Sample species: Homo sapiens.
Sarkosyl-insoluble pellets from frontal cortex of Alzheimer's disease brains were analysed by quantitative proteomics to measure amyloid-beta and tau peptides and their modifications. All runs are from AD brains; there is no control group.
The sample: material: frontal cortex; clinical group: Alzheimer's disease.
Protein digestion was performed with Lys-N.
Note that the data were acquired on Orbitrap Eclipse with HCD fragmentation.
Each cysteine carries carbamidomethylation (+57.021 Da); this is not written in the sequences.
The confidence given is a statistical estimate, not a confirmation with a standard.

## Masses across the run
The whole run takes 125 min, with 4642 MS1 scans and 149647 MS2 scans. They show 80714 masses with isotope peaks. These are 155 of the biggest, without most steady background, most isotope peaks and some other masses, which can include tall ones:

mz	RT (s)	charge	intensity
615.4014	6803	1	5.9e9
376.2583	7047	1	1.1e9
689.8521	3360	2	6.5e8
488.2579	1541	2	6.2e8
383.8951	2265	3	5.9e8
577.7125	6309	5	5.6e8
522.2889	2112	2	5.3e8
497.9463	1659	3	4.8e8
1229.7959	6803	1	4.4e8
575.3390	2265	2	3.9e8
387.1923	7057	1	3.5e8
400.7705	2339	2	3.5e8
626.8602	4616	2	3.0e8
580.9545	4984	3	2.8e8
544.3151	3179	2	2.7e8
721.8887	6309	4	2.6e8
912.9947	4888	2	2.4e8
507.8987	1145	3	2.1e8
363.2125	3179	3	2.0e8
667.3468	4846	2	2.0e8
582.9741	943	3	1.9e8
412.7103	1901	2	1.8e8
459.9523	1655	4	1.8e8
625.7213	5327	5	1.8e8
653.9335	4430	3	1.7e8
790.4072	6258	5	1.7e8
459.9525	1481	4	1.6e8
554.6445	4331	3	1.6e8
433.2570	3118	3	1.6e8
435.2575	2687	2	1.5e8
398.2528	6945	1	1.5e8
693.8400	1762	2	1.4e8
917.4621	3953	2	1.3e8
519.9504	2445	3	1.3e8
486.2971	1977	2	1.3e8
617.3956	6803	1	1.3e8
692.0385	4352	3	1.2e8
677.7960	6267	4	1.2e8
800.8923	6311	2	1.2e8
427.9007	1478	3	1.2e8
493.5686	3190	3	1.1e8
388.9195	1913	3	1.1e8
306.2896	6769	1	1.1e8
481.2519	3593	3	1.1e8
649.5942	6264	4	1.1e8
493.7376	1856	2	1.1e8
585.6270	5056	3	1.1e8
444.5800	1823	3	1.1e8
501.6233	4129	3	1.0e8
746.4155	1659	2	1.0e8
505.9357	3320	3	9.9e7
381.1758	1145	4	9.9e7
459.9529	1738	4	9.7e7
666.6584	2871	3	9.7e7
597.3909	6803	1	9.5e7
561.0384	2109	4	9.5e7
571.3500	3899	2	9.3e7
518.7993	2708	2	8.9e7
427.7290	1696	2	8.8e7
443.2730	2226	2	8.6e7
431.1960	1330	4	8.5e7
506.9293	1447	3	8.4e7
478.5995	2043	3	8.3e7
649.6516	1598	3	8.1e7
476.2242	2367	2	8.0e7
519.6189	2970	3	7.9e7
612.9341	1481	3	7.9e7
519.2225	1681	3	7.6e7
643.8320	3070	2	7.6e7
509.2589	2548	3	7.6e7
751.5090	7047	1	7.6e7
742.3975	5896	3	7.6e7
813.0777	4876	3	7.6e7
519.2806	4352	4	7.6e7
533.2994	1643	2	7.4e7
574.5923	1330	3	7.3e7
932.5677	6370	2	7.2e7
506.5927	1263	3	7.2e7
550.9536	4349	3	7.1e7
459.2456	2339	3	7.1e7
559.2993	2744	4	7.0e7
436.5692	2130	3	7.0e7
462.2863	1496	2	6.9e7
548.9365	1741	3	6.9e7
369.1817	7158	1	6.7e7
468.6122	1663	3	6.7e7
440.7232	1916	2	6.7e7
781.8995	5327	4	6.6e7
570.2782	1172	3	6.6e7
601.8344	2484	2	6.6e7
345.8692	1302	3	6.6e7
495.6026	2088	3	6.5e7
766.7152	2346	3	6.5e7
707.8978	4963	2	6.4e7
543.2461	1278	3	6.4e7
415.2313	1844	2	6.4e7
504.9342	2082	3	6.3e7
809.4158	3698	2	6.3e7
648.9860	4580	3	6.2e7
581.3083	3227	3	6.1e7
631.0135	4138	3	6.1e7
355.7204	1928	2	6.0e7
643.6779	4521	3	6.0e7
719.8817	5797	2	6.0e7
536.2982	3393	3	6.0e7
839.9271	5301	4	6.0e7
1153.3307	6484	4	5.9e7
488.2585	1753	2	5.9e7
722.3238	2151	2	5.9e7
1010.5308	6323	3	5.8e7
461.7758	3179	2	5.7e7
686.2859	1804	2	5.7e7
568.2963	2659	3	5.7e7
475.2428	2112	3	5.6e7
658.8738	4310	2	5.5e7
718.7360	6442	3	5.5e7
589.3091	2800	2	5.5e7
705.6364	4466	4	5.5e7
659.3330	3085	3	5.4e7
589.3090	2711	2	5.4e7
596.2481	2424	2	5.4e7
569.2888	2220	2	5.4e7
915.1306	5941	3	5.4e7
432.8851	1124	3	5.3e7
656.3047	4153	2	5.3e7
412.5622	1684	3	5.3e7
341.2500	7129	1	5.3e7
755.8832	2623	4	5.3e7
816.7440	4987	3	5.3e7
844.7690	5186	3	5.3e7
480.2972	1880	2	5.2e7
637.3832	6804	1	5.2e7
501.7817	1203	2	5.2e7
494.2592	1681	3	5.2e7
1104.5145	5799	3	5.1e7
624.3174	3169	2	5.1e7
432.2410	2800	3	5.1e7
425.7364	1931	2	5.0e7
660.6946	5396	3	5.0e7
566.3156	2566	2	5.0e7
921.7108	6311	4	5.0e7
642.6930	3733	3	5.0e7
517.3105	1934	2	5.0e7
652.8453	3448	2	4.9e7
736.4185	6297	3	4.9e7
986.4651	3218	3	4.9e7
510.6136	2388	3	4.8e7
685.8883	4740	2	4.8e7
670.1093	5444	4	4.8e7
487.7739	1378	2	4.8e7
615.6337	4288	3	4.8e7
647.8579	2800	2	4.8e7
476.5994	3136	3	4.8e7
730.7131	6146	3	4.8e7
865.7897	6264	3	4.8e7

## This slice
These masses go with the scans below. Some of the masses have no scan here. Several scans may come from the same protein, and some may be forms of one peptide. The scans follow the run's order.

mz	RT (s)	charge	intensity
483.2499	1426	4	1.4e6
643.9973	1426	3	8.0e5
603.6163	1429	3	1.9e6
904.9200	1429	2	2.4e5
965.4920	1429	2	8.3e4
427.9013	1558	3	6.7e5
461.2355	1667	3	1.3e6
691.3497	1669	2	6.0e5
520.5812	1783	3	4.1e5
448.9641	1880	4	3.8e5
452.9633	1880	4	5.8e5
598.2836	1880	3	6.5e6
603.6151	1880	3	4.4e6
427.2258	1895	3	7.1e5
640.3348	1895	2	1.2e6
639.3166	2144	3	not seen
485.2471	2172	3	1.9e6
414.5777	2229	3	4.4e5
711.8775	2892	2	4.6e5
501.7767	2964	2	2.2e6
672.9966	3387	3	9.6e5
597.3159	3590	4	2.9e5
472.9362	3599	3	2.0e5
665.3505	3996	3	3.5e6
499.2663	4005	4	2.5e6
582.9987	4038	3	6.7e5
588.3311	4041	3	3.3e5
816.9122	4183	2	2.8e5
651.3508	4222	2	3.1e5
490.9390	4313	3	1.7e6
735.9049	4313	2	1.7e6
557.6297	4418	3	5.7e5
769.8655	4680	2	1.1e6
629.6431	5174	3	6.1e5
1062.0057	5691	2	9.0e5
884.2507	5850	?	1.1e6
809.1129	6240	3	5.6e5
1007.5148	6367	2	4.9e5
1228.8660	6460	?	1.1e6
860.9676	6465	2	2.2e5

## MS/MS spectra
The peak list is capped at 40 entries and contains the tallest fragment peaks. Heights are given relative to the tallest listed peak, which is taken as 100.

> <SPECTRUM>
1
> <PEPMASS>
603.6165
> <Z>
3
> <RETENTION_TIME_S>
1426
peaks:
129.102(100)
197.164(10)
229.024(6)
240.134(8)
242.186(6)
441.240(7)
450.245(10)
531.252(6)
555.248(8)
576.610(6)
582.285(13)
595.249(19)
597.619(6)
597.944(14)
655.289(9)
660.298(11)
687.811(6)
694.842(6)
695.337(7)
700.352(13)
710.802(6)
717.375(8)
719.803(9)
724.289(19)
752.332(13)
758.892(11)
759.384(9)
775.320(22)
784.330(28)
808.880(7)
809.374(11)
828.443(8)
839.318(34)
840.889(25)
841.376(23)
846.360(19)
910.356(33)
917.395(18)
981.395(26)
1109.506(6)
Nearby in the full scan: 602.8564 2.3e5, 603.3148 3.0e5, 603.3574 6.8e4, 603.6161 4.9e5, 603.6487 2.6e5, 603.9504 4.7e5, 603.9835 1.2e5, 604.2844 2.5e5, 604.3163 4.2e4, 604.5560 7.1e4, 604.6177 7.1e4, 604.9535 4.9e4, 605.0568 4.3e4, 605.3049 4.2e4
Fragment assignments: 595.249 -> y5+ | 724.289 -> y6+ +E | 839.318 -> y7+ +D | 910.356 -> y8+ +A | 981.395 -> y9+ +A | 555.248 -> y10++ +K | 655.289 -> y12++ +AE | 719.803 -> y13++ +E | 784.330 -> y14++ +E | 242.186 -> b2+ +KL | 700.352 -> b6+ | 828.443 -> b7+ +K | 450.245 -> b8++ +A | 531.252 -> y5-CH4SO+ | 660.298 -> y6-CH4SO+ | 846.360 -> y8-CH4SO+ | 917.395 -> y9-CH4SO+ | 687.811 -> y13-CH4SO++ | 710.802 -> y13-H2O++ | 752.332 -> y14-CH4SO++ | 775.320 -> y14-H2O++ | 441.240 -> b8-H2O++ | 582.285 -> prec-CH4SO+++ | 597.619 -> prec-H2O+++ | 597.944 -> prec-NH3+++
Proposed sequence: KLEEAEKAADESERGM[Oxidation] (confidence 0.99)
Protein: Tropomyosin alpha-1 chain (TPM1, P09493) (or a close relative)

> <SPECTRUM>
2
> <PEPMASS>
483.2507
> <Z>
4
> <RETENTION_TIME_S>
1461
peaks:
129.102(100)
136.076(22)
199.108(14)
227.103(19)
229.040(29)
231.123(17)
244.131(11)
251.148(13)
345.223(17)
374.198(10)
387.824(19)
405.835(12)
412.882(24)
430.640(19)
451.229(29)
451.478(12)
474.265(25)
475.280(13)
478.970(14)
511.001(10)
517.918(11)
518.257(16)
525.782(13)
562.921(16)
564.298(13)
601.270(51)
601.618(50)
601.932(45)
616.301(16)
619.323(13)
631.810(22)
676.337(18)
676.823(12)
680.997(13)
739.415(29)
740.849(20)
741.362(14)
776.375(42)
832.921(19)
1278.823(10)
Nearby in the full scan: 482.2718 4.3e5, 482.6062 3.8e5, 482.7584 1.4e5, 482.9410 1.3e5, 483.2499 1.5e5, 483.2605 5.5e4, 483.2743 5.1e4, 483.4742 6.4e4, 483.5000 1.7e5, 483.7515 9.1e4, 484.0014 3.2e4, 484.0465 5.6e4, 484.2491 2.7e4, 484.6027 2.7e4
Fragment assignments: 345.223 -> y3+ +VAR | 474.265 -> y4+ +E | 525.782 -> y8++ | 412.882 -> y10+++ +AD | 676.337 -> y11++ +D | 451.229 -> y11+++ | 740.849 -> y12++ +E | 776.375 -> y13++ +A | 517.918 -> y13+++ | 832.921 -> y14++ +I | 374.198 -> b7-H2O++ | 136.076 -> imm. Y | 518.257 -> y13+++ 13C
Proposed sequence: KHIAEDADRKYEEVAR (confidence 0.99)
Protein: Tropomyosin alpha-1 chain (TPM1, P09493)

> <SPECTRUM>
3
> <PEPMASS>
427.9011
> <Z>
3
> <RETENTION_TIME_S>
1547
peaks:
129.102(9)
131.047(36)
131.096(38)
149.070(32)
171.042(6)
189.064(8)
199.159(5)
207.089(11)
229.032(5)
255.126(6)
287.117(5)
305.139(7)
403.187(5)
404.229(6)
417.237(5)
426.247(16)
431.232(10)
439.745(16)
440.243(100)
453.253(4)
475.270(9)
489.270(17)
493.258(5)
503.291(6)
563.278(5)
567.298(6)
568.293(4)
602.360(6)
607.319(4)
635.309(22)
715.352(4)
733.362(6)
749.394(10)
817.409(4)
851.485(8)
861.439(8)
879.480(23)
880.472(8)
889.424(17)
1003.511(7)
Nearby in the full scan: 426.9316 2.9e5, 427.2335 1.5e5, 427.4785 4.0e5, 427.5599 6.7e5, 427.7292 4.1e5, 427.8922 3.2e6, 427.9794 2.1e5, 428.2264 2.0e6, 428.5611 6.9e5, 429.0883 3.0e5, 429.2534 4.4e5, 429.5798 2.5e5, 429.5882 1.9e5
Fragment assignments: 404.229 -> b7++ | 439.745 -> b8++ +A | 475.270 -> b9++ +A | 568.293 -> y11-H2O++ | 431.232 -> b8-NH3++
Proposed sequence: KNHLEGKAAISN (confidence 0.60); else none of these (confidence 0.40)
Protein: Bifunctional phosphoribosylaminoimidazole carboxylase/phosphoribosylaminoimidazole succinocarboxamide synthetase (PAICS, P22234), if the peptide is right

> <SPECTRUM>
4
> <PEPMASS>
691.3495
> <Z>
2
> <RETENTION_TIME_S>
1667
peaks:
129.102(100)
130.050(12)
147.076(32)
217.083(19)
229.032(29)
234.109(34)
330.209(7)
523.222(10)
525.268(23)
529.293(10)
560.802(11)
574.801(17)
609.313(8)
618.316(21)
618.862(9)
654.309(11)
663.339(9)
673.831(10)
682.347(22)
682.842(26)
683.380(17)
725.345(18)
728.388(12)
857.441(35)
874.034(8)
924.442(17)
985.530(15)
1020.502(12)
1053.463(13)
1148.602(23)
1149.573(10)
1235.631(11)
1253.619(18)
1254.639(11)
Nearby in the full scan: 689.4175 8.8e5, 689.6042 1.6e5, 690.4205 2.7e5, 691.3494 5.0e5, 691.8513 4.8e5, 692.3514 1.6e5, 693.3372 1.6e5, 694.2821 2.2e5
Fragment assignments: 147.076 -> y1+ +Q | 234.109 -> y2+ +S | 525.268 -> y4+ +KY | 654.309 -> y5+ +E | 725.345 -> y6+ +A | 924.442 -> y8+ +AQ | 529.293 -> b5+ | 728.388 -> b7+ +QA | 857.441 -> b8+ +E | 985.530 -> b9+ +K | 1148.602 -> b10+ +Y | 574.801 -> b10++ | 1235.631 -> b11+ +S | 618.316 -> b11++ | 130.050 -> y1-NH3+ | 217.083 -> y2-NH3+ | 609.313 -> b11-H2O++ | 682.347 -> prec-H2O++ | 682.842 -> prec-NH3++
Proposed sequence: KSLEAQAEKYSQ (confidence 0.99)
Protein: Tropomyosin alpha-1 chain (TPM1, P09493) (or a close relative)

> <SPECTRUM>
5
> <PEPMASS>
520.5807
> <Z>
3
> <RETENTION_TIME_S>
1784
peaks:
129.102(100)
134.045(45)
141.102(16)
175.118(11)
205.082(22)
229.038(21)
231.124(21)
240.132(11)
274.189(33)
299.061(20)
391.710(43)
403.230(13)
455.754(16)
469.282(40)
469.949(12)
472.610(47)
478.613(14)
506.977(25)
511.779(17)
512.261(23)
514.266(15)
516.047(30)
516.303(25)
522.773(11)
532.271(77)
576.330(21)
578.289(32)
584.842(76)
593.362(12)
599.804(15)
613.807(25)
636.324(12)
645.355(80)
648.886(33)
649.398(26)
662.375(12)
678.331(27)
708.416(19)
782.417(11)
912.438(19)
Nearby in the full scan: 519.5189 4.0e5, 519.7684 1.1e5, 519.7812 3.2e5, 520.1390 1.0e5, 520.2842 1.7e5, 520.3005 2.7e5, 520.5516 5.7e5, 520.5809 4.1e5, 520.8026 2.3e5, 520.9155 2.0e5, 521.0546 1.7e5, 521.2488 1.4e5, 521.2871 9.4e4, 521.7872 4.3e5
Fragment assignments: 134.045 -> y1+ +D | 205.082 -> y2+ +A | 514.266 -> b9++ | 578.289 -> b10++ +Q | 613.807 -> b11++ +A | 678.331 -> b12++ +E | 240.132 -> b2-H2O+
Proposed sequence: KENAIDRAEQAEAD (confidence 0.45); else KENALDRAEQAEAD (confidence 0.45)
Protein: Tropomyosin alpha-1 chain (TPM1, P09493) (or a close relative)

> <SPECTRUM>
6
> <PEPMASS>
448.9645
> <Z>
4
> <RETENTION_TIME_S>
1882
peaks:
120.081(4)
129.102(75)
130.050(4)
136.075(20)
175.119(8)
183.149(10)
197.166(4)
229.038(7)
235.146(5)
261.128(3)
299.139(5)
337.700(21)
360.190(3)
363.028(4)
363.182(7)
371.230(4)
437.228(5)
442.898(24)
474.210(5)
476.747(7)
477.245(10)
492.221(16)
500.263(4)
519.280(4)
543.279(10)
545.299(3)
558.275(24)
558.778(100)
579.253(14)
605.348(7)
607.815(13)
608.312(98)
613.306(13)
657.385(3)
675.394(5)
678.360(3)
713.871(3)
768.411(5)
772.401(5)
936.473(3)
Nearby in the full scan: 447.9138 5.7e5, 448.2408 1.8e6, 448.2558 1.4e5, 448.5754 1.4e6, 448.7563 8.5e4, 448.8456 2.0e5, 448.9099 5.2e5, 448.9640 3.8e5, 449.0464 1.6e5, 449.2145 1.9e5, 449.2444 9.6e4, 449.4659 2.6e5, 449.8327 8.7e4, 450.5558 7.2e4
Fragment assignments: 363.182 -> y3+ +RGM | 492.221 -> y4+ +E | 579.253 -> y5+ +S | 371.230 -> b3+ +KLE | 500.263 -> b4+ +E | 543.279 -> b10++ | 474.210 -> y4-H2O+ | 477.245 -> b9-NH3++
Proposed sequence: KLEEAEKAADESERGM (confidence 0.90)
Protein: Tropomyosin alpha-1 chain (TPM1, P09493) (or a close relative)

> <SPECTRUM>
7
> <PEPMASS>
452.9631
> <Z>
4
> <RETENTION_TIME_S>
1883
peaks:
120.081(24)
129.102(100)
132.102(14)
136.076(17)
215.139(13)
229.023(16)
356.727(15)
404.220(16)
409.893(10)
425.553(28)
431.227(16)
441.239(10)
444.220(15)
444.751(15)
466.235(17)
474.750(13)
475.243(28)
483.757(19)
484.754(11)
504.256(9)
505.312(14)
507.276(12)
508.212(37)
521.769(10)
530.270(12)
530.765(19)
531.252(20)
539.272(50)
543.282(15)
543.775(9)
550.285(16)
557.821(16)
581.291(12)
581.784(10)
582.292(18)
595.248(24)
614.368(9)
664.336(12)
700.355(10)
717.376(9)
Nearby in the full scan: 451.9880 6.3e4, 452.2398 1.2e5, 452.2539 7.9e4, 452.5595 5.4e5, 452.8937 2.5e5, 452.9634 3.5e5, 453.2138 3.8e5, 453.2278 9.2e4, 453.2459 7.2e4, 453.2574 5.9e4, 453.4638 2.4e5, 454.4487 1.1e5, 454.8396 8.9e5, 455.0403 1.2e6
Compared with scan 6, the neutral mass is about 15.99 Da heavier. The peaks in common include that scan's b10++. Shifted by that mass: that scan's y4+ to 508.212, y5+ to 595.248.
Fragment assignments: 508.212 -> y4+ | 595.248 -> y5+ +S | 700.355 -> b6+ | 543.282 -> b10++ | 444.220 -> y4-CH4SO+ | 531.252 -> y5-CH4SO+ | 441.239 -> b8-H2O++
Proposed sequence: KLEEAEKAADESERGM[Oxidation] (confidence 0.90)
Protein: Tropomyosin alpha-1 chain (TPM1, P09493) (or a close relative)

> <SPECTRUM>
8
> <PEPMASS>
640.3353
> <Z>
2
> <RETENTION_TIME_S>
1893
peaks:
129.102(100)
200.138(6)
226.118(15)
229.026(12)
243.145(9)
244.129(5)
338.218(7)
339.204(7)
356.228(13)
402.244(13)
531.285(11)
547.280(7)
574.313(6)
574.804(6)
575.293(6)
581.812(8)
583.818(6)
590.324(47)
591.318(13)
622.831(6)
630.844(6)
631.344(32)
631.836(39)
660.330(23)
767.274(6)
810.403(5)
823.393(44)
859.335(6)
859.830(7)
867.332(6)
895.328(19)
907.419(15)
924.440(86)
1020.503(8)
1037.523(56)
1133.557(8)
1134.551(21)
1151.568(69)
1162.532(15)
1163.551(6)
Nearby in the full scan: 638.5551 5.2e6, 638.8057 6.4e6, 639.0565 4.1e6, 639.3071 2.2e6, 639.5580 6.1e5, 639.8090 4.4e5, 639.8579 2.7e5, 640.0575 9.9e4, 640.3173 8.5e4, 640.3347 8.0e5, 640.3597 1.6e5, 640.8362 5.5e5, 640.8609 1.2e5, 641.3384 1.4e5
Fragment assignments: 402.244 -> y3+ +LRN | 531.285 -> y4+ +E | 660.330 -> y5+ +E | 823.393 -> y6+ +Y | 924.440 -> y7+ +T | 1037.523 -> y8+ +I | 1151.568 -> y9+ +N | 243.145 -> b2+ +KN | 356.228 -> b3+ +I | 574.313 -> b9++ | 907.419 -> y7-NH3+ | 1020.503 -> y8-NH3+ | 1133.557 -> y9-H2O+ | 1134.551 -> y9-NH3+ | 226.118 -> b2-NH3+ | 338.218 -> b3-H2O+ | 339.204 -> b3-NH3+
Proposed sequence: KNITYEELRN (confidence 0.99)
Protein: OCIA domain-containing protein 1 (OCIAD1, Q9NX40)

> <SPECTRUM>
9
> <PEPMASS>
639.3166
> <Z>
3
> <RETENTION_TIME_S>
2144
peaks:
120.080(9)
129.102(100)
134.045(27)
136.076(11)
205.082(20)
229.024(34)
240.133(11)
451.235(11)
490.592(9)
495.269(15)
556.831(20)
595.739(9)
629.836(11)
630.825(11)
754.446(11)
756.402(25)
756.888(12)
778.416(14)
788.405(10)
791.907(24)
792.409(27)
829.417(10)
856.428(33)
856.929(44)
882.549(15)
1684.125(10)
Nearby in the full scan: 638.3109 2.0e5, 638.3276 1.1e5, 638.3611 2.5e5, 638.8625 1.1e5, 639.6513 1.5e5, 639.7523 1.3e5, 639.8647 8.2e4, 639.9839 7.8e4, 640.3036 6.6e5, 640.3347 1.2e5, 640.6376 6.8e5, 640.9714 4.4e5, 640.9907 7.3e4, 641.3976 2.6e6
Fragment assignments: 134.045 -> y1+ +D | 205.082 -> y2+ +A | 756.402 -> b13++ | 791.907 -> b14++ +A | 856.428 -> b15++ +E | 792.409 -> b14++ 13C | 856.929 -> b15++ 13C
Proposed sequence: KLDKENAIDRAEQAEAD (confidence 0.45); else KLDKENALDRAEQAEAD (confidence 0.45)
Protein: Tropomyosin alpha-1 chain (TPM1, P09493) (or a close relative)

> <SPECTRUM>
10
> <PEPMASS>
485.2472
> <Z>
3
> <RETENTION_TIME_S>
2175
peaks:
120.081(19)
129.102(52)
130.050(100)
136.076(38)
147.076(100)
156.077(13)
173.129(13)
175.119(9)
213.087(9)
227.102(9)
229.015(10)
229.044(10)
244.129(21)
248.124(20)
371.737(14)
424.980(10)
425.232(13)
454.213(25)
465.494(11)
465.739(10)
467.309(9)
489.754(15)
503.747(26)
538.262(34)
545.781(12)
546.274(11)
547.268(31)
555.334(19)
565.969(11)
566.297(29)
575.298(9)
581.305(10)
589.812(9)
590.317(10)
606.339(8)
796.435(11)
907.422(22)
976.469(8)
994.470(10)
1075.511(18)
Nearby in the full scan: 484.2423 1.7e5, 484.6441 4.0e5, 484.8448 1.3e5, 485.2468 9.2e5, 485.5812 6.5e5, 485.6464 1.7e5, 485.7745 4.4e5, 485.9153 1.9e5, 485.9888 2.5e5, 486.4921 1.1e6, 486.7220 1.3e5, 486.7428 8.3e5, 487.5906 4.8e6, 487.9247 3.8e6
Fragment assignments: 147.076 -> y1+ +Q | 248.124 -> y2+ +T | 907.422 -> b7+ | 454.213 -> b7++ | 503.747 -> b8++ +V | 547.268 -> b9++ +S | 130.050 -> y1-NH3+ | 1075.511 -> b9-H2O+ | 538.262 -> b9-H2O++ | 136.076 -> imm. Y
Proposed sequence: KNRESYEVSLTQ (confidence 0.90)
Protein: OCIA domain-containing protein 1 (OCIAD1, Q9NX40)

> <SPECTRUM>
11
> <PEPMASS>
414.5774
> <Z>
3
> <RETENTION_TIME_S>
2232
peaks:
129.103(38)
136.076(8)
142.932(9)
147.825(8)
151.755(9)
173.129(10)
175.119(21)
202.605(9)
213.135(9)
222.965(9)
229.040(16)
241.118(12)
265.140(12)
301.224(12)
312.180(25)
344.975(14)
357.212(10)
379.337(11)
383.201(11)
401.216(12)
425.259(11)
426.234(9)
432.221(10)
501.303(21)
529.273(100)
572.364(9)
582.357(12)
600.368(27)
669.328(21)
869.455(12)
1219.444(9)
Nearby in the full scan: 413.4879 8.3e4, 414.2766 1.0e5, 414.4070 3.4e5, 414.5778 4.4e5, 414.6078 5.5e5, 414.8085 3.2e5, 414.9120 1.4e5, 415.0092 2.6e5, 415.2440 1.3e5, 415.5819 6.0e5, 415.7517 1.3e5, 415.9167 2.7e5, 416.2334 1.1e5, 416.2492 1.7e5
Fragment assignments: 432.221 -> y3+ +ERQ | 529.273 -> y4+ +P | 265.140 -> y4++ | 501.303 -> b5+ | 600.368 -> b6+ +V | 582.357 -> b6-H2O+ | 383.201 -> internal PER
Proposed sequence: KTLTGVLPERQ (confidence 0.90)
Protein: Ubiquitin-like domain-containing CTD phosphatase 1 (UBLCP1, Q8WVY7)

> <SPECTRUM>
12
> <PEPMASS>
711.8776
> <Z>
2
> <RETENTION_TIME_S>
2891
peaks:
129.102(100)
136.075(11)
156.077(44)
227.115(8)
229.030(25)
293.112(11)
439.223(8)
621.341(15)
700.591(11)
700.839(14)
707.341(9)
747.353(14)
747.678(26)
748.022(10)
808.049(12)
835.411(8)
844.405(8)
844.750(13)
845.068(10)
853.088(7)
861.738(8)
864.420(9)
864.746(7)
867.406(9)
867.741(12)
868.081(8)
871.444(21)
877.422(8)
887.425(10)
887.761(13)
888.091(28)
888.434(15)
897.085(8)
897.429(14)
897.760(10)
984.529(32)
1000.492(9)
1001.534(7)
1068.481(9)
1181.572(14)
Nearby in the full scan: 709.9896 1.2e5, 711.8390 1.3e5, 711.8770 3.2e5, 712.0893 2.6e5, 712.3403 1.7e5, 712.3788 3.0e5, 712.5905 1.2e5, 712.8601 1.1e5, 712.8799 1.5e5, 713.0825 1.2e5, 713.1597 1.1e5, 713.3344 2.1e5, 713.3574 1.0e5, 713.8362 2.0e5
Fragment assignments: 439.223 -> y3+ +KEY | 1068.481 -> y9+ | 1181.572 -> y10+ +L | 871.444 -> b8+ | 984.529 -> b9+ +L | 621.341 -> b11++ +KE | 293.112 -> y2-H2O+ | 136.075 -> imm. Y
Proposed sequence: KILNDDTALKEY (confidence 0.90)
Protein: UV excision repair protein RAD23 homolog B (RAD23B, P54727)

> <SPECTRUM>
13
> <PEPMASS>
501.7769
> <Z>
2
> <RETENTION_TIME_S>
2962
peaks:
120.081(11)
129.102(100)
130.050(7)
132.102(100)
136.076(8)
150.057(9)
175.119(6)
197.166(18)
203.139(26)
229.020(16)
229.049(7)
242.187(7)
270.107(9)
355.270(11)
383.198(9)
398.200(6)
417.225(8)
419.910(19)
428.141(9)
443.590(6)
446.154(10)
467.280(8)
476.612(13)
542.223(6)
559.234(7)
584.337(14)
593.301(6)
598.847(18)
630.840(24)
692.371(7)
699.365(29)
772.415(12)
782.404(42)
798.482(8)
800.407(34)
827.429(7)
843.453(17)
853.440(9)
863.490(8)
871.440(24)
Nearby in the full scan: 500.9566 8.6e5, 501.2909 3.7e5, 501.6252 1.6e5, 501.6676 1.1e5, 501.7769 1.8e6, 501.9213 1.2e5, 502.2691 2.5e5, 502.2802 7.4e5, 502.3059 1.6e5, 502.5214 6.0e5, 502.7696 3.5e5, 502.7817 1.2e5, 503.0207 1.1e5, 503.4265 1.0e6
Fragment assignments: 132.102 -> y1+ +L | 203.139 -> y2+ +A | 242.187 -> b2+ +KI | 355.270 -> b3+ +L | 584.337 -> b5+ +ND | 699.365 -> b6+ +D | 800.407 -> b7+ +T | 871.440 -> b8+ +A | 782.404 -> b7-H2O+ | 853.440 -> b8-H2O+ | 772.415 -> a7+ | 843.453 -> a8+ | 446.154 -> internal NDDT
Proposed sequence: KILNDDTAL (confidence 0.99)
Protein: UV excision repair protein RAD23 homolog B (RAD23B, P54727)

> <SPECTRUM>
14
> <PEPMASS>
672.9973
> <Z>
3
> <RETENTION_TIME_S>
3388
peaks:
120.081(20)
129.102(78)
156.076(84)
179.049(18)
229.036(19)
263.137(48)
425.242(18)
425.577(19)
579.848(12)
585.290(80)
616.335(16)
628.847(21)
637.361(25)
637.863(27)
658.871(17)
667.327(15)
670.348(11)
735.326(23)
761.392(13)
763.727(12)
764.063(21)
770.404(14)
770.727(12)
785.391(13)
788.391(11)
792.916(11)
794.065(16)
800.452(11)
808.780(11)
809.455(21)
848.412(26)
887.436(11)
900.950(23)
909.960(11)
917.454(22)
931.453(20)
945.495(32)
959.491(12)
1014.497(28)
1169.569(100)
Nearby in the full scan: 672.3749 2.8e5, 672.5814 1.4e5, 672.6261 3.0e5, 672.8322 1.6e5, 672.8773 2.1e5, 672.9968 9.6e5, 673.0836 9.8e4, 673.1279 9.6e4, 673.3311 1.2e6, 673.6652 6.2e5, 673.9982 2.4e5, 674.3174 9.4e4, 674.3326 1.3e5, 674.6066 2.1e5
Fragment assignments: 156.076 -> y1+ +H | 1169.569 -> y10+ | 585.290 -> y10++ | 670.348 -> y12++ +GI | 735.326 -> b7+ | 848.412 -> b8+ +I | 931.453 -> b17++ | 887.436 -> b16-NH3++ | 667.327 -> prec-NH3+++ | 120.081 -> imm. F
Proposed sequence: KACGNFGIPCELRVTSAH (confidence 0.60); else none of these (confidence 0.40)
Protein: Bifunctional phosphoribosylaminoimidazole carboxylase/phosphoribosylaminoimidazole succinocarboxamide synthetase (PAICS, P22234), if the peptide is right

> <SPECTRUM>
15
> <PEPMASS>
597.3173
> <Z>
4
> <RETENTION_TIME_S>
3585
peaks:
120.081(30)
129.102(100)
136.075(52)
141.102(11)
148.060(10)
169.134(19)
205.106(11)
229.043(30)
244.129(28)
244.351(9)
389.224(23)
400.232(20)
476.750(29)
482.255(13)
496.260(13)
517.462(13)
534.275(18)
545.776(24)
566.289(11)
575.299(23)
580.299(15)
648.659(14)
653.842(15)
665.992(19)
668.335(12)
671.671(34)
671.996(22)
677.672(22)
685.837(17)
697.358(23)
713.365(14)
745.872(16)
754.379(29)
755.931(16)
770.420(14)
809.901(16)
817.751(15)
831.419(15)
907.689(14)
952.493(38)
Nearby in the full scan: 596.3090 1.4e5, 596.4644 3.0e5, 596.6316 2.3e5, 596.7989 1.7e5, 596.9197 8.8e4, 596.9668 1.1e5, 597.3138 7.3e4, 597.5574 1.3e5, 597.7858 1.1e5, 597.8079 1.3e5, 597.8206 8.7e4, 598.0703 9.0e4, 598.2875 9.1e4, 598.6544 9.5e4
Fragment assignments: 389.224 -> y6++ | 482.255 -> y8++ +AD | 653.842 -> y11++ +LTE | 697.358 -> y12++ +S | 754.379 -> y13++ +N | 745.872 -> y13-NH3++ | 809.901 -> y14-NH3++ | 120.081 -> imm. F
Proposed sequence: KLHLGTTQNSLTEADFRELGR (confidence 0.90)
Protein: Vacuolar protein sorting-associated protein 4B (VPS4B, O75351)

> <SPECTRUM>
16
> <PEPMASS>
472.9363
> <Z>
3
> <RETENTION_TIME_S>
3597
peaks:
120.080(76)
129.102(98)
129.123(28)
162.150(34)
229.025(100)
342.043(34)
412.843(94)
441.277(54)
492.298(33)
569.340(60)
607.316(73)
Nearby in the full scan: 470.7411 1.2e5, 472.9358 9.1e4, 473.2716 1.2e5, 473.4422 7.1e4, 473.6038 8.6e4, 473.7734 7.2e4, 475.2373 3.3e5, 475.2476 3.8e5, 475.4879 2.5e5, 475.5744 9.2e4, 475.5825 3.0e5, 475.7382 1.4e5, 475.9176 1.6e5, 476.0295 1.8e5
Fragment assignments: 492.298 -> y4+ | 607.316 -> y5+ +D | 441.277 -> b4+ | 569.340 -> b5+ +Q | 120.080 -> b2-H2O++
Proposed sequence: KQIAQLQDFVRA (confidence 0.90)
Protein: Syntaxin-5 (STX5, Q13190)

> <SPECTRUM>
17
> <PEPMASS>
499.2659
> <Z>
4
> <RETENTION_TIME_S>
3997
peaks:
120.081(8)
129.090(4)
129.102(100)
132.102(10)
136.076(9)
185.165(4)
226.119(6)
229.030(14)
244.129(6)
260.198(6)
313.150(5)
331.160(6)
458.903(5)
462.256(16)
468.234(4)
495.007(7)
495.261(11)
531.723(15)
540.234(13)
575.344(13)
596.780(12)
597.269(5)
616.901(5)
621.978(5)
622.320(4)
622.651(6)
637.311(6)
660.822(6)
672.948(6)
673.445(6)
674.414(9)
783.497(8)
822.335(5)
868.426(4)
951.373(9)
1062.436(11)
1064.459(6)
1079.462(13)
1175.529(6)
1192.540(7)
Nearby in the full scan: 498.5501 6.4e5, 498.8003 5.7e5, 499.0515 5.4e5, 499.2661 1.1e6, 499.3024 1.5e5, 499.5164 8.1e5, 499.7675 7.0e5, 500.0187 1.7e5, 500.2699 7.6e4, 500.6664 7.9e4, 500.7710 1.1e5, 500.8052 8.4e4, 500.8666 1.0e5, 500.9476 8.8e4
Fragment assignments: 132.102 -> y1+ +L | 260.198 -> y2+ +K | 462.256 -> y4+ +SD | 575.344 -> y5+ +L | 674.414 -> y6+ +V | 622.651 -> y15+++ | 1079.462 -> b8+ | 540.234 -> b8++ | 1192.540 -> b9+ +I | 596.780 -> b9++ | 660.822 -> b10++ +K | 1062.436 -> b8-NH3+ | 531.723 -> b8-NH3++ | 1175.529 -> b9-NH3+ | 495.007 -> prec-NH3++++ | 313.150 -> internal SDK-H2O | 331.160 -> internal SDK | 136.076 -> imm. Y | 495.261 -> prec-NH3++++ 13C
Proposed sequence: KEDRYEEEIKVLSDKL (confidence 0.99)
Protein: Tropomyosin alpha-1 chain (TPM1, P09493)

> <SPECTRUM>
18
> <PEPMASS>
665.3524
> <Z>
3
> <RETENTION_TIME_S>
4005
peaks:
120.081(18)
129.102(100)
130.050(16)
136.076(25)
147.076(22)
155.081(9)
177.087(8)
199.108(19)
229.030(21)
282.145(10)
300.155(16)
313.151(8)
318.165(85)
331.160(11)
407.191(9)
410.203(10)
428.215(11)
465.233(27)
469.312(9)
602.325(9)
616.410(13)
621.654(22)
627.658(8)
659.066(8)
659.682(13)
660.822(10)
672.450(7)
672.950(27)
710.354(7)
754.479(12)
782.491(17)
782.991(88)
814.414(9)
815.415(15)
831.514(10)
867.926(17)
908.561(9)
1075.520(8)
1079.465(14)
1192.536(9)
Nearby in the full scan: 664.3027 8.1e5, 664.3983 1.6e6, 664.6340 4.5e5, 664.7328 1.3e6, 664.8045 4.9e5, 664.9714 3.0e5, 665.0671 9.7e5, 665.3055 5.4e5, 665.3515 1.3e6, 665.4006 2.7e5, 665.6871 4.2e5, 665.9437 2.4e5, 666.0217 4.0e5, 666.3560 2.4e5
Same neutral mass as scan 17, in a different charge state and at about the same time. Recurring here: scan 17's b8+, b9+ and b10++.
Fragment assignments: 1079.465 -> b8+ | 1192.536 -> b9+ +I | 660.822 -> b10++ +K | 710.354 -> b11++ +V | 867.926 -> b14++ +LSD | 659.682 -> prec-NH3+++ | 136.076 -> imm. Y
Proposed sequence: KEDRYEEEIKVLSDKL (confidence 0.90)
Protein: Tropomyosin alpha-1 chain (TPM1, P09493)

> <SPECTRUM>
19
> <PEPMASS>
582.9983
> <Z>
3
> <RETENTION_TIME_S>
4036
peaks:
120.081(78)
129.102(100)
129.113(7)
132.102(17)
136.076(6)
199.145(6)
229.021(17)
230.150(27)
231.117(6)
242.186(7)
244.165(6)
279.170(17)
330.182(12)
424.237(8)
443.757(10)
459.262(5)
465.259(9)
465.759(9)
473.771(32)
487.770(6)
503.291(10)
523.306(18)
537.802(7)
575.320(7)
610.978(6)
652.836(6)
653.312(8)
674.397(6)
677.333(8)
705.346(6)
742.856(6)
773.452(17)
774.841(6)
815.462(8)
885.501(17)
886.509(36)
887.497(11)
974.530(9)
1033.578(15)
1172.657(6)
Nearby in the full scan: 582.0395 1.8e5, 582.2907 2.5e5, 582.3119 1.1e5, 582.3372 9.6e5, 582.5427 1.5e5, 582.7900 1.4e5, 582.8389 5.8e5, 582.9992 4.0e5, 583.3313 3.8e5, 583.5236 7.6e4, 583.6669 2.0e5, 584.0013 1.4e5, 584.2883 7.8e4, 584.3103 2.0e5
Fragment assignments: 244.165 -> y2+ +KP | 575.320 -> y5+ +MVT | 674.397 -> y6+ +V | 773.452 -> y7+ +V | 242.186 -> b2+ +KI | 974.530 -> b8+ | 487.770 -> b8++ | 1172.657 -> b10+ +VV | 330.182 -> internal VVM | 120.081 -> imm. F
Proposed sequence: KIDEKNFVVVMVTKP (confidence 0.90)
Protein: UV excision repair protein RAD23 homolog B (RAD23B, P54727)

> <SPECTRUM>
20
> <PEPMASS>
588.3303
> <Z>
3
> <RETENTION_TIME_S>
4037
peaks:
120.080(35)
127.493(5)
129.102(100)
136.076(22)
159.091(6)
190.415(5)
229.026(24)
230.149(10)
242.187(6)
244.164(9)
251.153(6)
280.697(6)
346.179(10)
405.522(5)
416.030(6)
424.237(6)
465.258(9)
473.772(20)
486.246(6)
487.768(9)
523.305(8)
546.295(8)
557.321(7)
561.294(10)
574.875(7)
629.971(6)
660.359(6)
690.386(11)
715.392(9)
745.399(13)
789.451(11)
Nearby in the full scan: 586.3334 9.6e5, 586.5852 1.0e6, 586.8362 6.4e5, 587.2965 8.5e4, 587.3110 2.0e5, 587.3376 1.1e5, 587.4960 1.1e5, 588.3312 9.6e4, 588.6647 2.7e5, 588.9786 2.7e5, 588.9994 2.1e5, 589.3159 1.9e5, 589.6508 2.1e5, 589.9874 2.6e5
Relative to scan 19, this peptide measures about 16.00 Da heavier. The peaks in common include scan 19's b2+, b8++ and y2+. Moved by the same mass: scan 19's y6+ to 690.386, y7+ to 789.451.
Fragment assignments: 244.164 -> y2+ +KP | 690.386 -> y6+ | 789.451 -> y7+ +V | 242.187 -> b2+ +KI | 487.768 -> b8++ | 660.359 -> b11++ +VVM[Oxidation] | 346.179 -> internal VVM[Oxidation] | 120.080 -> imm. F
Proposed sequence: KIDEKNFVVVM[Oxidation]VTKP (confidence 0.90)
Protein: UV excision repair protein RAD23 homolog B (RAD23B, P54727)

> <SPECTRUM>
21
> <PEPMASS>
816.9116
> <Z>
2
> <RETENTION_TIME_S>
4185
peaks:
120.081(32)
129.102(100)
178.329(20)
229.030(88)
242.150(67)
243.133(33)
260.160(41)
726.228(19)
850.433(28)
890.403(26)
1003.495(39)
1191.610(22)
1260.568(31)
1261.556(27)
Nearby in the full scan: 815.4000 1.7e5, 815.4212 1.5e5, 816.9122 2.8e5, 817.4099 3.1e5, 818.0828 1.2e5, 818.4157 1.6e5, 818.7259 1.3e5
Fragment assignments: 260.160 -> y2+ +QL | 890.403 -> b7+ | 1003.495 -> b8+ +L | 1260.568 -> b10+ +QE | 242.150 -> y2-H2O+ | 243.133 -> y2-NH3+
Proposed sequence: KDEEKMELQEIQL (confidence 0.45); else KDEEKMEIQEIQL (confidence 0.45)
Protein: Tropomyosin alpha-1 chain (TPM1, P09493) (or a close relative)

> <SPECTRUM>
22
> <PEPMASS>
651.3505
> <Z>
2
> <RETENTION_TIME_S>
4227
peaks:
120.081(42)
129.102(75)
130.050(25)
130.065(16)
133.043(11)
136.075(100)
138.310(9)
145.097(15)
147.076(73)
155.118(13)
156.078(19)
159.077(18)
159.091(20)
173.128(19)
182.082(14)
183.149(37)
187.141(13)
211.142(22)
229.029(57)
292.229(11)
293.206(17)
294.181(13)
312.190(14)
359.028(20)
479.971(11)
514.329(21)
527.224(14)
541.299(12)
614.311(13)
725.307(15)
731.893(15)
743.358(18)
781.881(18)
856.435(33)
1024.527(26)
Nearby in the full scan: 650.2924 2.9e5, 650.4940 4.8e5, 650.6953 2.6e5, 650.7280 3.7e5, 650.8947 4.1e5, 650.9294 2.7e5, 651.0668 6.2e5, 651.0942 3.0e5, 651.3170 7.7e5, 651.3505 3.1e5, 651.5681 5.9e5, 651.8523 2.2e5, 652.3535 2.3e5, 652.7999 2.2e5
Fragment assignments: 147.076 -> y1+ +Q | 614.311 -> b5+ | 743.358 -> b6+ +E | 856.435 -> b7+ +L | 130.050 -> y1-NH3+ | 1024.527 -> b9-H2O+
Proposed sequence: KQLEDELVSLQ (confidence 0.90)
Protein: Tropomyosin alpha-1 chain (TPM1, P09493)

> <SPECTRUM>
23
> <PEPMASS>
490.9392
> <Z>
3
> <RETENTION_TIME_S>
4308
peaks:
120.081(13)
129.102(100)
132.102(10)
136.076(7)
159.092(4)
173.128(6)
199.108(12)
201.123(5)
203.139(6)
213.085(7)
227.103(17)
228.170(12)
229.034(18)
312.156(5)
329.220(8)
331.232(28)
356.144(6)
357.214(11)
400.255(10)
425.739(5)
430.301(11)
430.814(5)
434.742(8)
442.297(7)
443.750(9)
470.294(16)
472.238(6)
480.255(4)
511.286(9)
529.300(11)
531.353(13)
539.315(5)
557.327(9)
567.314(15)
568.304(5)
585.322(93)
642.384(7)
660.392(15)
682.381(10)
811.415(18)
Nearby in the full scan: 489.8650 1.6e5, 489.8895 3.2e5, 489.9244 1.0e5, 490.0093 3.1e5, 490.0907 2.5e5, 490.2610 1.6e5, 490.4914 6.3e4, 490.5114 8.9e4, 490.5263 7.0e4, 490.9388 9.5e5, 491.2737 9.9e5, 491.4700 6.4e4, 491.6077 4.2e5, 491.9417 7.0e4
Fragment assignments: 132.102 -> y1+ +L | 203.139 -> y2+ +A | 331.232 -> y3+ +K | 430.301 -> y4+ +V | 531.353 -> y5+ +T | 660.392 -> y6+ +E | 443.750 -> y8++ +PE | 357.214 -> b3+ +KID | 470.294 -> b4+ +I | 585.322 -> b5+ +D | 682.381 -> b6+ +P | 811.415 -> b7+ +E | 642.384 -> y6-H2O+ | 434.742 -> y8-H2O++ | 567.314 -> b5-H2O+ | 568.304 -> b5-NH3+ | 329.220 -> a3+ | 557.327 -> a5+ | 173.128 -> internal TV-CO | 199.108 -> internal PE-CO | 201.123 -> internal TV | 213.085 -> internal DP | 227.103 -> internal PE | 228.170 -> internal VK | 356.144 -> internal PEE | 400.255 -> internal TVKA
Proposed sequence: KIDIDPEETVKAL (confidence 0.99)
Protein: UV excision repair protein RAD23 homolog B (RAD23B, P54727)

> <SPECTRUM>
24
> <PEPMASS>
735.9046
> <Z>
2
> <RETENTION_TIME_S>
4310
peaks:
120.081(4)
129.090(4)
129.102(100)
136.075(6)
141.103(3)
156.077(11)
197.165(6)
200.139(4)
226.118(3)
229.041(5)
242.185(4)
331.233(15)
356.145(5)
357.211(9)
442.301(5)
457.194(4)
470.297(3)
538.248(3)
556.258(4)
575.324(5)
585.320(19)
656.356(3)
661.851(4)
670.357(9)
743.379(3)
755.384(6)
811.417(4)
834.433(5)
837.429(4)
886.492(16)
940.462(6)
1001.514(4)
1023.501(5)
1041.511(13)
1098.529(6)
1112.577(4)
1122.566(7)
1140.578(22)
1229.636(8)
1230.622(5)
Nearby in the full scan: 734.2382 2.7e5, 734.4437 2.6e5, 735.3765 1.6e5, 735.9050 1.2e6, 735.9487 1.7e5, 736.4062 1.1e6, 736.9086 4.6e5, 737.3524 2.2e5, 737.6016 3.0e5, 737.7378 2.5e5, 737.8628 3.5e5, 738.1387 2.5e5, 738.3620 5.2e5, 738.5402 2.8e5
Same neutral mass as scan 23, in a different charge state and at about the same time. The peaks in common include scan 23's b3+, b4+, b5+, b7+ and y3+.
Fragment assignments: 331.233 -> y3+ +KAL | 886.492 -> y8+ | 1001.514 -> y9+ +D | 1229.636 -> y11+ +DI | 242.185 -> b2+ +KI | 357.211 -> b3+ +D | 470.297 -> b4+ +I | 585.320 -> b5+ +D | 811.417 -> b7+ +PE | 940.462 -> b8+ +E | 1041.511 -> b9+ +T | 1140.578 -> b10+ +V | 670.357 -> b12++ +KA | 1023.501 -> b9-H2O+ | 1122.566 -> b10-H2O+ | 661.851 -> b12-NH3++ | 442.301 -> a4+ | 1112.577 -> a10+ | 200.139 -> internal KA | 356.145 -> internal PEE | 457.194 -> internal PEET | 556.258 -> internal PEETV
Proposed sequence: KIDIDPEETVKAL (confidence 0.99)
Protein: UV excision repair protein RAD23 homolog B (RAD23B, P54727)

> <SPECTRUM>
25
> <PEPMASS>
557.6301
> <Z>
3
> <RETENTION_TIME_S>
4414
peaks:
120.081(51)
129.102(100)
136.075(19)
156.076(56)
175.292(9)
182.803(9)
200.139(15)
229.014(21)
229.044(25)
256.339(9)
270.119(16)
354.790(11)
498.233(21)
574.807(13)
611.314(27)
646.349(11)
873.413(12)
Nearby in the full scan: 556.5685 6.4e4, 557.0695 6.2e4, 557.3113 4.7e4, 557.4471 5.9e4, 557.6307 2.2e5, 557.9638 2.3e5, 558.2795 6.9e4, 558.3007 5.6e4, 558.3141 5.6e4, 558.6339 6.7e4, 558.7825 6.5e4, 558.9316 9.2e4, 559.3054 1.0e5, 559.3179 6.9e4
Fragment assignments: 156.076 -> y1+ +H | 270.119 -> y2+ +N | 498.233 -> y4+ +DL | 611.314 -> y5+ +L | 873.413 -> y7+ +DF | 200.139 -> internal AK | 120.081 -> imm. F
Proposed sequence: KEIAKLDDFLDLNH (confidence 0.90)
Protein: Ubiquitin-like domain-containing CTD phosphatase 1 (UBLCP1, Q8WVY7)

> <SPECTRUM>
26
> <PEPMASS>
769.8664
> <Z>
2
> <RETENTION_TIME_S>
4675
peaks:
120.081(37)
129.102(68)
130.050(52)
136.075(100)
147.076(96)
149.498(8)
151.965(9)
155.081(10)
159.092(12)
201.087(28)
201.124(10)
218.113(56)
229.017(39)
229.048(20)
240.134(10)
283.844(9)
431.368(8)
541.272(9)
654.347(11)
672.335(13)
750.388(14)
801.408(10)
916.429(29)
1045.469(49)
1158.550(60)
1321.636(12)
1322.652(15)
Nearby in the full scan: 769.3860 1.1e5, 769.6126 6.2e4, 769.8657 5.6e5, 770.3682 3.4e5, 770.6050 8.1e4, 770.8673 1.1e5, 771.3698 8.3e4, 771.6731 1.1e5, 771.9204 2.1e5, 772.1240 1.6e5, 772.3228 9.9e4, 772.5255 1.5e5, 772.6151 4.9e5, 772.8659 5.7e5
Fragment assignments: 147.076 -> y1+ +Q | 218.113 -> y2+ +A | 801.408 -> b7+ | 916.429 -> b8+ +D | 1045.469 -> b9+ +E | 1158.550 -> b10+ +L | 1321.636 -> b11+ +Y | 130.050 -> y1-NH3+ | 201.087 -> y2-NH3+ | 541.272 -> b5-H2O+ | 654.347 -> b6-H2O+ | 201.124 -> internal SI | 136.075 -> imm. Y
Proposed sequence: KSIDDLEDELYAQ (confidence 0.99)
Protein: Tropomyosin alpha-1 chain (TPM1, P09493)

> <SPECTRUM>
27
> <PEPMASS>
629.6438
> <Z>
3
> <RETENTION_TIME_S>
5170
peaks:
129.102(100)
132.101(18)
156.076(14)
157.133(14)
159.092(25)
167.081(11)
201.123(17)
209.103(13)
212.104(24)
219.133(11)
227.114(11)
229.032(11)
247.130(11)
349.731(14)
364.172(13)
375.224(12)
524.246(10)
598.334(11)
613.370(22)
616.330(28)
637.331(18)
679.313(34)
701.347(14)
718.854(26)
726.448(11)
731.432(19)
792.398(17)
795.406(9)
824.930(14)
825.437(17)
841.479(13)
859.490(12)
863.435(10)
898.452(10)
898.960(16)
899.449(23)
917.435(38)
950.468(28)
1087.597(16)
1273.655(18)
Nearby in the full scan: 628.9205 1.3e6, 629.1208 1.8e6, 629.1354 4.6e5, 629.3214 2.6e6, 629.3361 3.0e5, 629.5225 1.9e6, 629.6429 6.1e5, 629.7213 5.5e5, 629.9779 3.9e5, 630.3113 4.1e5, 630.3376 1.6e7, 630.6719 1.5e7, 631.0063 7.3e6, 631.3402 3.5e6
Fragment assignments: 132.101 -> y1+ +I | 219.133 -> y2+ +S | 718.854 -> b13++ | 201.123 -> y2-H2O+
Proposed sequence: KAISEELDHALNDMTSI (confidence 0.60); else none of these (confidence 0.40)
Protein: Tropomyosin alpha-1 chain (TPM1, P09493) (or a close relative), if the peptide is right
Another precursor seems to contribute: KKVADALTNAVAHVDDM[Oxidation]PNALSALSDLHAH, 5+, precursor 628.92. Ions: 156.076 -> y1+ | 227.114 -> y2+ | 364.172 -> y3+ | 613.370 -> b6+ | 679.313 -> y6+ | 726.448 -> b7+ | 792.398 -> y7+ | 863.435 -> y8+ | 950.468 -> y9+

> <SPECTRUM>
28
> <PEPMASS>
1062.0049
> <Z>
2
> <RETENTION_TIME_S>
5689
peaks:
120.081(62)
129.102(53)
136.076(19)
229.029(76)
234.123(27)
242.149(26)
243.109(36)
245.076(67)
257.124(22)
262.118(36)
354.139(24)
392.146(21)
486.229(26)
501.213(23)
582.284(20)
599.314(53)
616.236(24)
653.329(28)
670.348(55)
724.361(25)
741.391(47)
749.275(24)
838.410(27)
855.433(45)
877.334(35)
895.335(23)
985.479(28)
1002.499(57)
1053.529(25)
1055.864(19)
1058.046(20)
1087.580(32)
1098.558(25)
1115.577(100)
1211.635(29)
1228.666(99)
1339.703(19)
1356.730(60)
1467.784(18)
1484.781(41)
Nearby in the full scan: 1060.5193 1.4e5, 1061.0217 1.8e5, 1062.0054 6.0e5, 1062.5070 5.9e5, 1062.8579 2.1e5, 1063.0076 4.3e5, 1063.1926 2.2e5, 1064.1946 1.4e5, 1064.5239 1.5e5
Fragment assignments: 895.335 -> y7+ | 486.229 -> b4+ | 599.314 -> b5+ +L | 670.348 -> b6+ +A | 741.391 -> b7+ +A | 855.433 -> b8+ +N | 1002.499 -> b9+ +F | 1115.577 -> b10+ +L | 1228.666 -> b11+ +L | 1356.730 -> b12+ +Q | 1484.781 -> b13+ +Q | 245.076 -> y2-H2O+ | 749.275 -> y6-H2O+ | 877.334 -> y7-H2O+ | 582.284 -> b5-NH3+ | 653.329 -> b6-NH3+ | 724.361 -> b7-NH3+ | 838.410 -> b8-NH3+ | 985.479 -> b9-NH3+ | 1098.558 -> b10-NH3+ | 1211.635 -> b11-NH3+ | 1339.703 -> b12-NH3+ | 1467.784 -> b13-NH3+ | 234.123 -> internal NF-CO | 242.149 -> internal LQ | 243.109 -> internal QN | 257.124 -> internal QQ | 262.118 -> internal NF | 392.146 -> internal FDE | 120.081 -> imm. F
Proposed sequence: KNENLAANFLLQQNFDED (confidence 0.99)
Protein: UV excision repair protein RAD23 homolog B (RAD23B, P54727)

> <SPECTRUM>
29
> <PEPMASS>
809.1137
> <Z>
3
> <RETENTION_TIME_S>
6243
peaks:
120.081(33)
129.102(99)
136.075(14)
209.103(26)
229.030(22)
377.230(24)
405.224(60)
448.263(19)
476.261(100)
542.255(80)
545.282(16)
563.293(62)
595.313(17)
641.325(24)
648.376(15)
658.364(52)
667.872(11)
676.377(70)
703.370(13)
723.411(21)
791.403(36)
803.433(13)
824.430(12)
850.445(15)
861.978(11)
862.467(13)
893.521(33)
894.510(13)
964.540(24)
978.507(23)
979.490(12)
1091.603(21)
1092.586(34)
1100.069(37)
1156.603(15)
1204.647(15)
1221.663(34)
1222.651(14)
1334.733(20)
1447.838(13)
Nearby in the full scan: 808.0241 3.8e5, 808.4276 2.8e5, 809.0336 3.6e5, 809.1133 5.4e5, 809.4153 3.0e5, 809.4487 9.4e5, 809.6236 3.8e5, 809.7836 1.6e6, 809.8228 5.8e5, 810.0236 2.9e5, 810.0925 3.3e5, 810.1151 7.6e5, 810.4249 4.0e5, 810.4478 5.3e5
Fragment assignments: 595.313 -> y5+ | 723.411 -> y6+ +K | 893.521 -> y8+ +GI | 964.540 -> y9+ +A | 1221.663 -> y11+ +QE | 1334.733 -> y12+ +L | 667.872 -> y12++ | 1447.838 -> y13+ +L | 861.978 -> y15++ +FQ | 1092.586 -> y19++ | 703.370 -> b6+ | 850.445 -> b7+ +F | 978.507 -> b8+ +Q | 1091.603 -> b9+ +L | 405.224 -> y3-H2O+ | 476.261 -> y4-H2O+ | 1204.647 -> y11-NH3+ | 658.364 -> b11-NH3++ | 803.433 -> prec-NH3+++ | 120.081 -> imm. F
Proposed sequence: KITSCIFQLLQEAGIKTAFTR (confidence 0.99)
Protein: Bifunctional phosphoribosylaminoimidazole carboxylase/phosphoribosylaminoimidazole succinocarboxamide synthetase (PAICS, P22234)

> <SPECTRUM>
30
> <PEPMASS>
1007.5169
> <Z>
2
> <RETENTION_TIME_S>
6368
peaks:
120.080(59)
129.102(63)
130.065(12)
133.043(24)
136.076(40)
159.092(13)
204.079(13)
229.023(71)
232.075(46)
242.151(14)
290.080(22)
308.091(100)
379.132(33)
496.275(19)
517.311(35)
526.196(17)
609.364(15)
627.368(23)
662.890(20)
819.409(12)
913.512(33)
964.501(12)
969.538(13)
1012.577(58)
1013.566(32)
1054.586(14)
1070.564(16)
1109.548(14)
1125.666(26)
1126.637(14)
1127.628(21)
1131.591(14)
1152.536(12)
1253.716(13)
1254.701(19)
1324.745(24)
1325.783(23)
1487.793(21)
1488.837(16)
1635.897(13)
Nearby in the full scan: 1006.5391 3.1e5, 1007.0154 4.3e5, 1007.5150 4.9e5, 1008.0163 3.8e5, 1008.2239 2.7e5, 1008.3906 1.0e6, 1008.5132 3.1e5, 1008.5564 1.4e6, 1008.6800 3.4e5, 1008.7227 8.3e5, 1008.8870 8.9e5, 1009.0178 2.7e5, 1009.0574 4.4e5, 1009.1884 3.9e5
Fragment assignments: 308.091 -> y2+ +CE | 379.132 -> y3+ +A | 526.196 -> y4+ +F | 517.311 -> b5+ | 913.512 -> b9+ | 1012.577 -> b10+ +V | 1125.666 -> b11+ +I | 1253.716 -> b12+ +Q | 627.368 -> b12++ | 1324.745 -> b13+ +A | 662.890 -> b13++ | 290.080 -> y2-H2O+ | 204.079 -> internal AC-CO | 232.075 -> internal AC | 242.151 -> internal IQ | 496.275 -> internal PEGLV | 609.364 -> internal PEGLVI | 120.080 -> imm. F | 133.043 -> imm. C(cam) | 136.076 -> imm. Y
Proposed sequence: KALGFPEGLVIQAYFACE via the M+1 peak (confidence 0.99)
Protein: UV excision repair protein RAD23 homolog B (RAD23B, P54727)

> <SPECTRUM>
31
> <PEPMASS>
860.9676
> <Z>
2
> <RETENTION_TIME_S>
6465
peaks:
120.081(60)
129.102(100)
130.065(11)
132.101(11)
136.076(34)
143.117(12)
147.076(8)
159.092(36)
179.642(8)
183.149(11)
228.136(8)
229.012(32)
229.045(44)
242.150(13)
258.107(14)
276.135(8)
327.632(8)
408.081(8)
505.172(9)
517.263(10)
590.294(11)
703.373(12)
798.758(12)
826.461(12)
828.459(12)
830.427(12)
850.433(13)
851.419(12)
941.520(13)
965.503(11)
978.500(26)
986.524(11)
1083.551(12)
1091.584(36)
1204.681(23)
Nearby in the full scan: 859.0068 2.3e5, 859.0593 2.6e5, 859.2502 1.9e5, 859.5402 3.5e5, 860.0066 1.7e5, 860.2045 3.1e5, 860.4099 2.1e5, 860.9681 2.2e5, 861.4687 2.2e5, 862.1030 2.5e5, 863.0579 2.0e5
Relative to scan 29, this peptide measures about 704.40 Da lighter. The peaks in common include that scan's b6+, b7+, b8+ and b9+. Moved by the same mass: that scan's y11+ to 517.263 (y5+ here).
Fragment assignments: 132.101 -> y1+ +I | 517.263 -> y5+ | 590.294 -> b5+ | 703.373 -> b6+ +I | 850.433 -> b7+ +F | 978.500 -> b8+ +Q | 1091.584 -> b9+ +L | 1204.681 -> b10+ +L | 242.150 -> y3-H2O+ | 258.107 -> internal EAG | 120.081 -> imm. F
Proposed sequence: KITSCIFQLLQEAGI (confidence 0.99)
Protein: Bifunctional phosphoribosylaminoimidazole carboxylase/phosphoribosylaminoimidazole succinocarboxamide synthetase (PAICS, P22234)

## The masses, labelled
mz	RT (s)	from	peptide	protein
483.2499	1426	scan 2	KHIAEDADRKYEEVAR	TPM1
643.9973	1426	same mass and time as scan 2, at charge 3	KHIAEDADRKYEEVAR	TPM1
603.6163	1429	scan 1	KLEEAEKAADESERGM[Oxidation]	TPM1 (or a close relative)
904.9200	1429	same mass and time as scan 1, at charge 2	KLEEAEKAADESERGM[Oxidation]	TPM1 (or a close relative)
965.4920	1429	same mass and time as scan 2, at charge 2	KHIAEDADRKYEEVAR	TPM1
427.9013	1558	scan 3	KNHLEGKAAISN (uncertain)	PAICS, if the peptide is right
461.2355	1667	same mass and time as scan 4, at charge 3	KSLEAQAEKYSQ	TPM1 (or a close relative)
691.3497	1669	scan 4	KSLEAQAEKYSQ	TPM1 (or a close relative)
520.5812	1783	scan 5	KENAIDRAEQAEAD (I or L uncertain)	TPM1 (or a close relative)
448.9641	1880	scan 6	KLEEAEKAADESERGM	TPM1 (or a close relative)
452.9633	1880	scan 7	KLEEAEKAADESERGM[Oxidation]	TPM1 (or a close relative)
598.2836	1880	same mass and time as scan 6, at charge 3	KLEEAEKAADESERGM	TPM1 (or a close relative)
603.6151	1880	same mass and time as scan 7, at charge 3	KLEEAEKAADESERGM[Oxidation]	TPM1 (or a close relative)
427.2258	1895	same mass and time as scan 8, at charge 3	KNITYEELRN	OCIAD1
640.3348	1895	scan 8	KNITYEELRN	OCIAD1
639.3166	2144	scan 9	KLDKENAIDRAEQAEAD (I or L uncertain)	TPM1 (or a close relative)
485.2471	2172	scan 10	KNRESYEVSLTQ	OCIAD1
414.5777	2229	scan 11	KTLTGVLPERQ	UBLCP1
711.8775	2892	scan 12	KILNDDTALKEY	RAD23B
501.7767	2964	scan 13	KILNDDTAL	RAD23B
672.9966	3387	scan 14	KACGNFGIPCELRVTSAH (uncertain)	PAICS, if the peptide is right
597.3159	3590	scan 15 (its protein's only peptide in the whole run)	KLHLGTTQNSLTEADFRELGR	VPS4B (rests on one peptide)
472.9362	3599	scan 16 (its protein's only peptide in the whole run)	KQIAQLQDFVRA	STX5 (rests on one peptide)
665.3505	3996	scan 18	KEDRYEEEIKVLSDKL	TPM1
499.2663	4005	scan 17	KEDRYEEEIKVLSDKL	TPM1
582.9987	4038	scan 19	KIDEKNFVVVMVTKP	RAD23B
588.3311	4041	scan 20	KIDEKNFVVVM[Oxidation]VTKP	RAD23B
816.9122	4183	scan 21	KDEEKMELQEIQL (I or L uncertain)	TPM1 (or a close relative)
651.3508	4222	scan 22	KQLEDELVSLQ	TPM1
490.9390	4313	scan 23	KIDIDPEETVKAL	RAD23B
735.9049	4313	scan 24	KIDIDPEETVKAL	RAD23B
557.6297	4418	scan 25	KEIAKLDDFLDLNH	UBLCP1
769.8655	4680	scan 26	KSIDDLEDELYAQ	TPM1
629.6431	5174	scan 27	KAISEELDHALNDMTSI (uncertain)	TPM1 (or a close relative), if the peptide is right
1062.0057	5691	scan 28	KNENLAANFLLQQNFDED	RAD23B
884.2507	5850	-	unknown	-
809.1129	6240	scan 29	KITSCIFQLLQEAGIKTAFTR	PAICS
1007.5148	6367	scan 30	KALGFPEGLVIQAYFACE via the M+1 peak	RAD23B
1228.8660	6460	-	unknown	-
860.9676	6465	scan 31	KITSCIFQLLQEAGI	PAICS

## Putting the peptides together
- Scans 1, 2, 4, 5, 6, 7, 9, 17, 18, 21, 22 and 26: 9 peptides of Tropomyosin alpha-1 chain (TPM1, P09493). These scans cover residues 12-28, 37-47, 112-127, 136-148, 152-167, 205-232 and 251-263 of its 284 residues. 5 of the peptides could also come from a close relative. Scan 27 may belong here too.
- Scans 8 and 10: 2 peptides of OCIA domain-containing protein 1 (OCIAD1, Q9NX40). These scans cover residues 195-216 of its 245 residues.
- Scans 11 and 25: 2 peptides of Ubiquitin-like domain-containing CTD phosphatase 1 (UBLCP1, Q8WVY7). These scans cover residues 33-43 and 292-305 of its 318 residues.
- Scans 12, 13, 19, 20, 23, 24, 28 and 30: 6 peptides of UV excision repair protein RAD23 homolog B (RAD23B, P54727). These scans cover residues 14-26, 51-77 and 374-409 of its 409 residues.
- Scans 29 and 31: 2 peptides of Bifunctional phosphoribosylaminoimidazole carboxylase/phosphoribosylaminoimidazole succinocarboxamide synthetase (PAICS, P22234). These scans cover residues 59-79 of its 425 residues. Scans 3 and 14 may belong here too.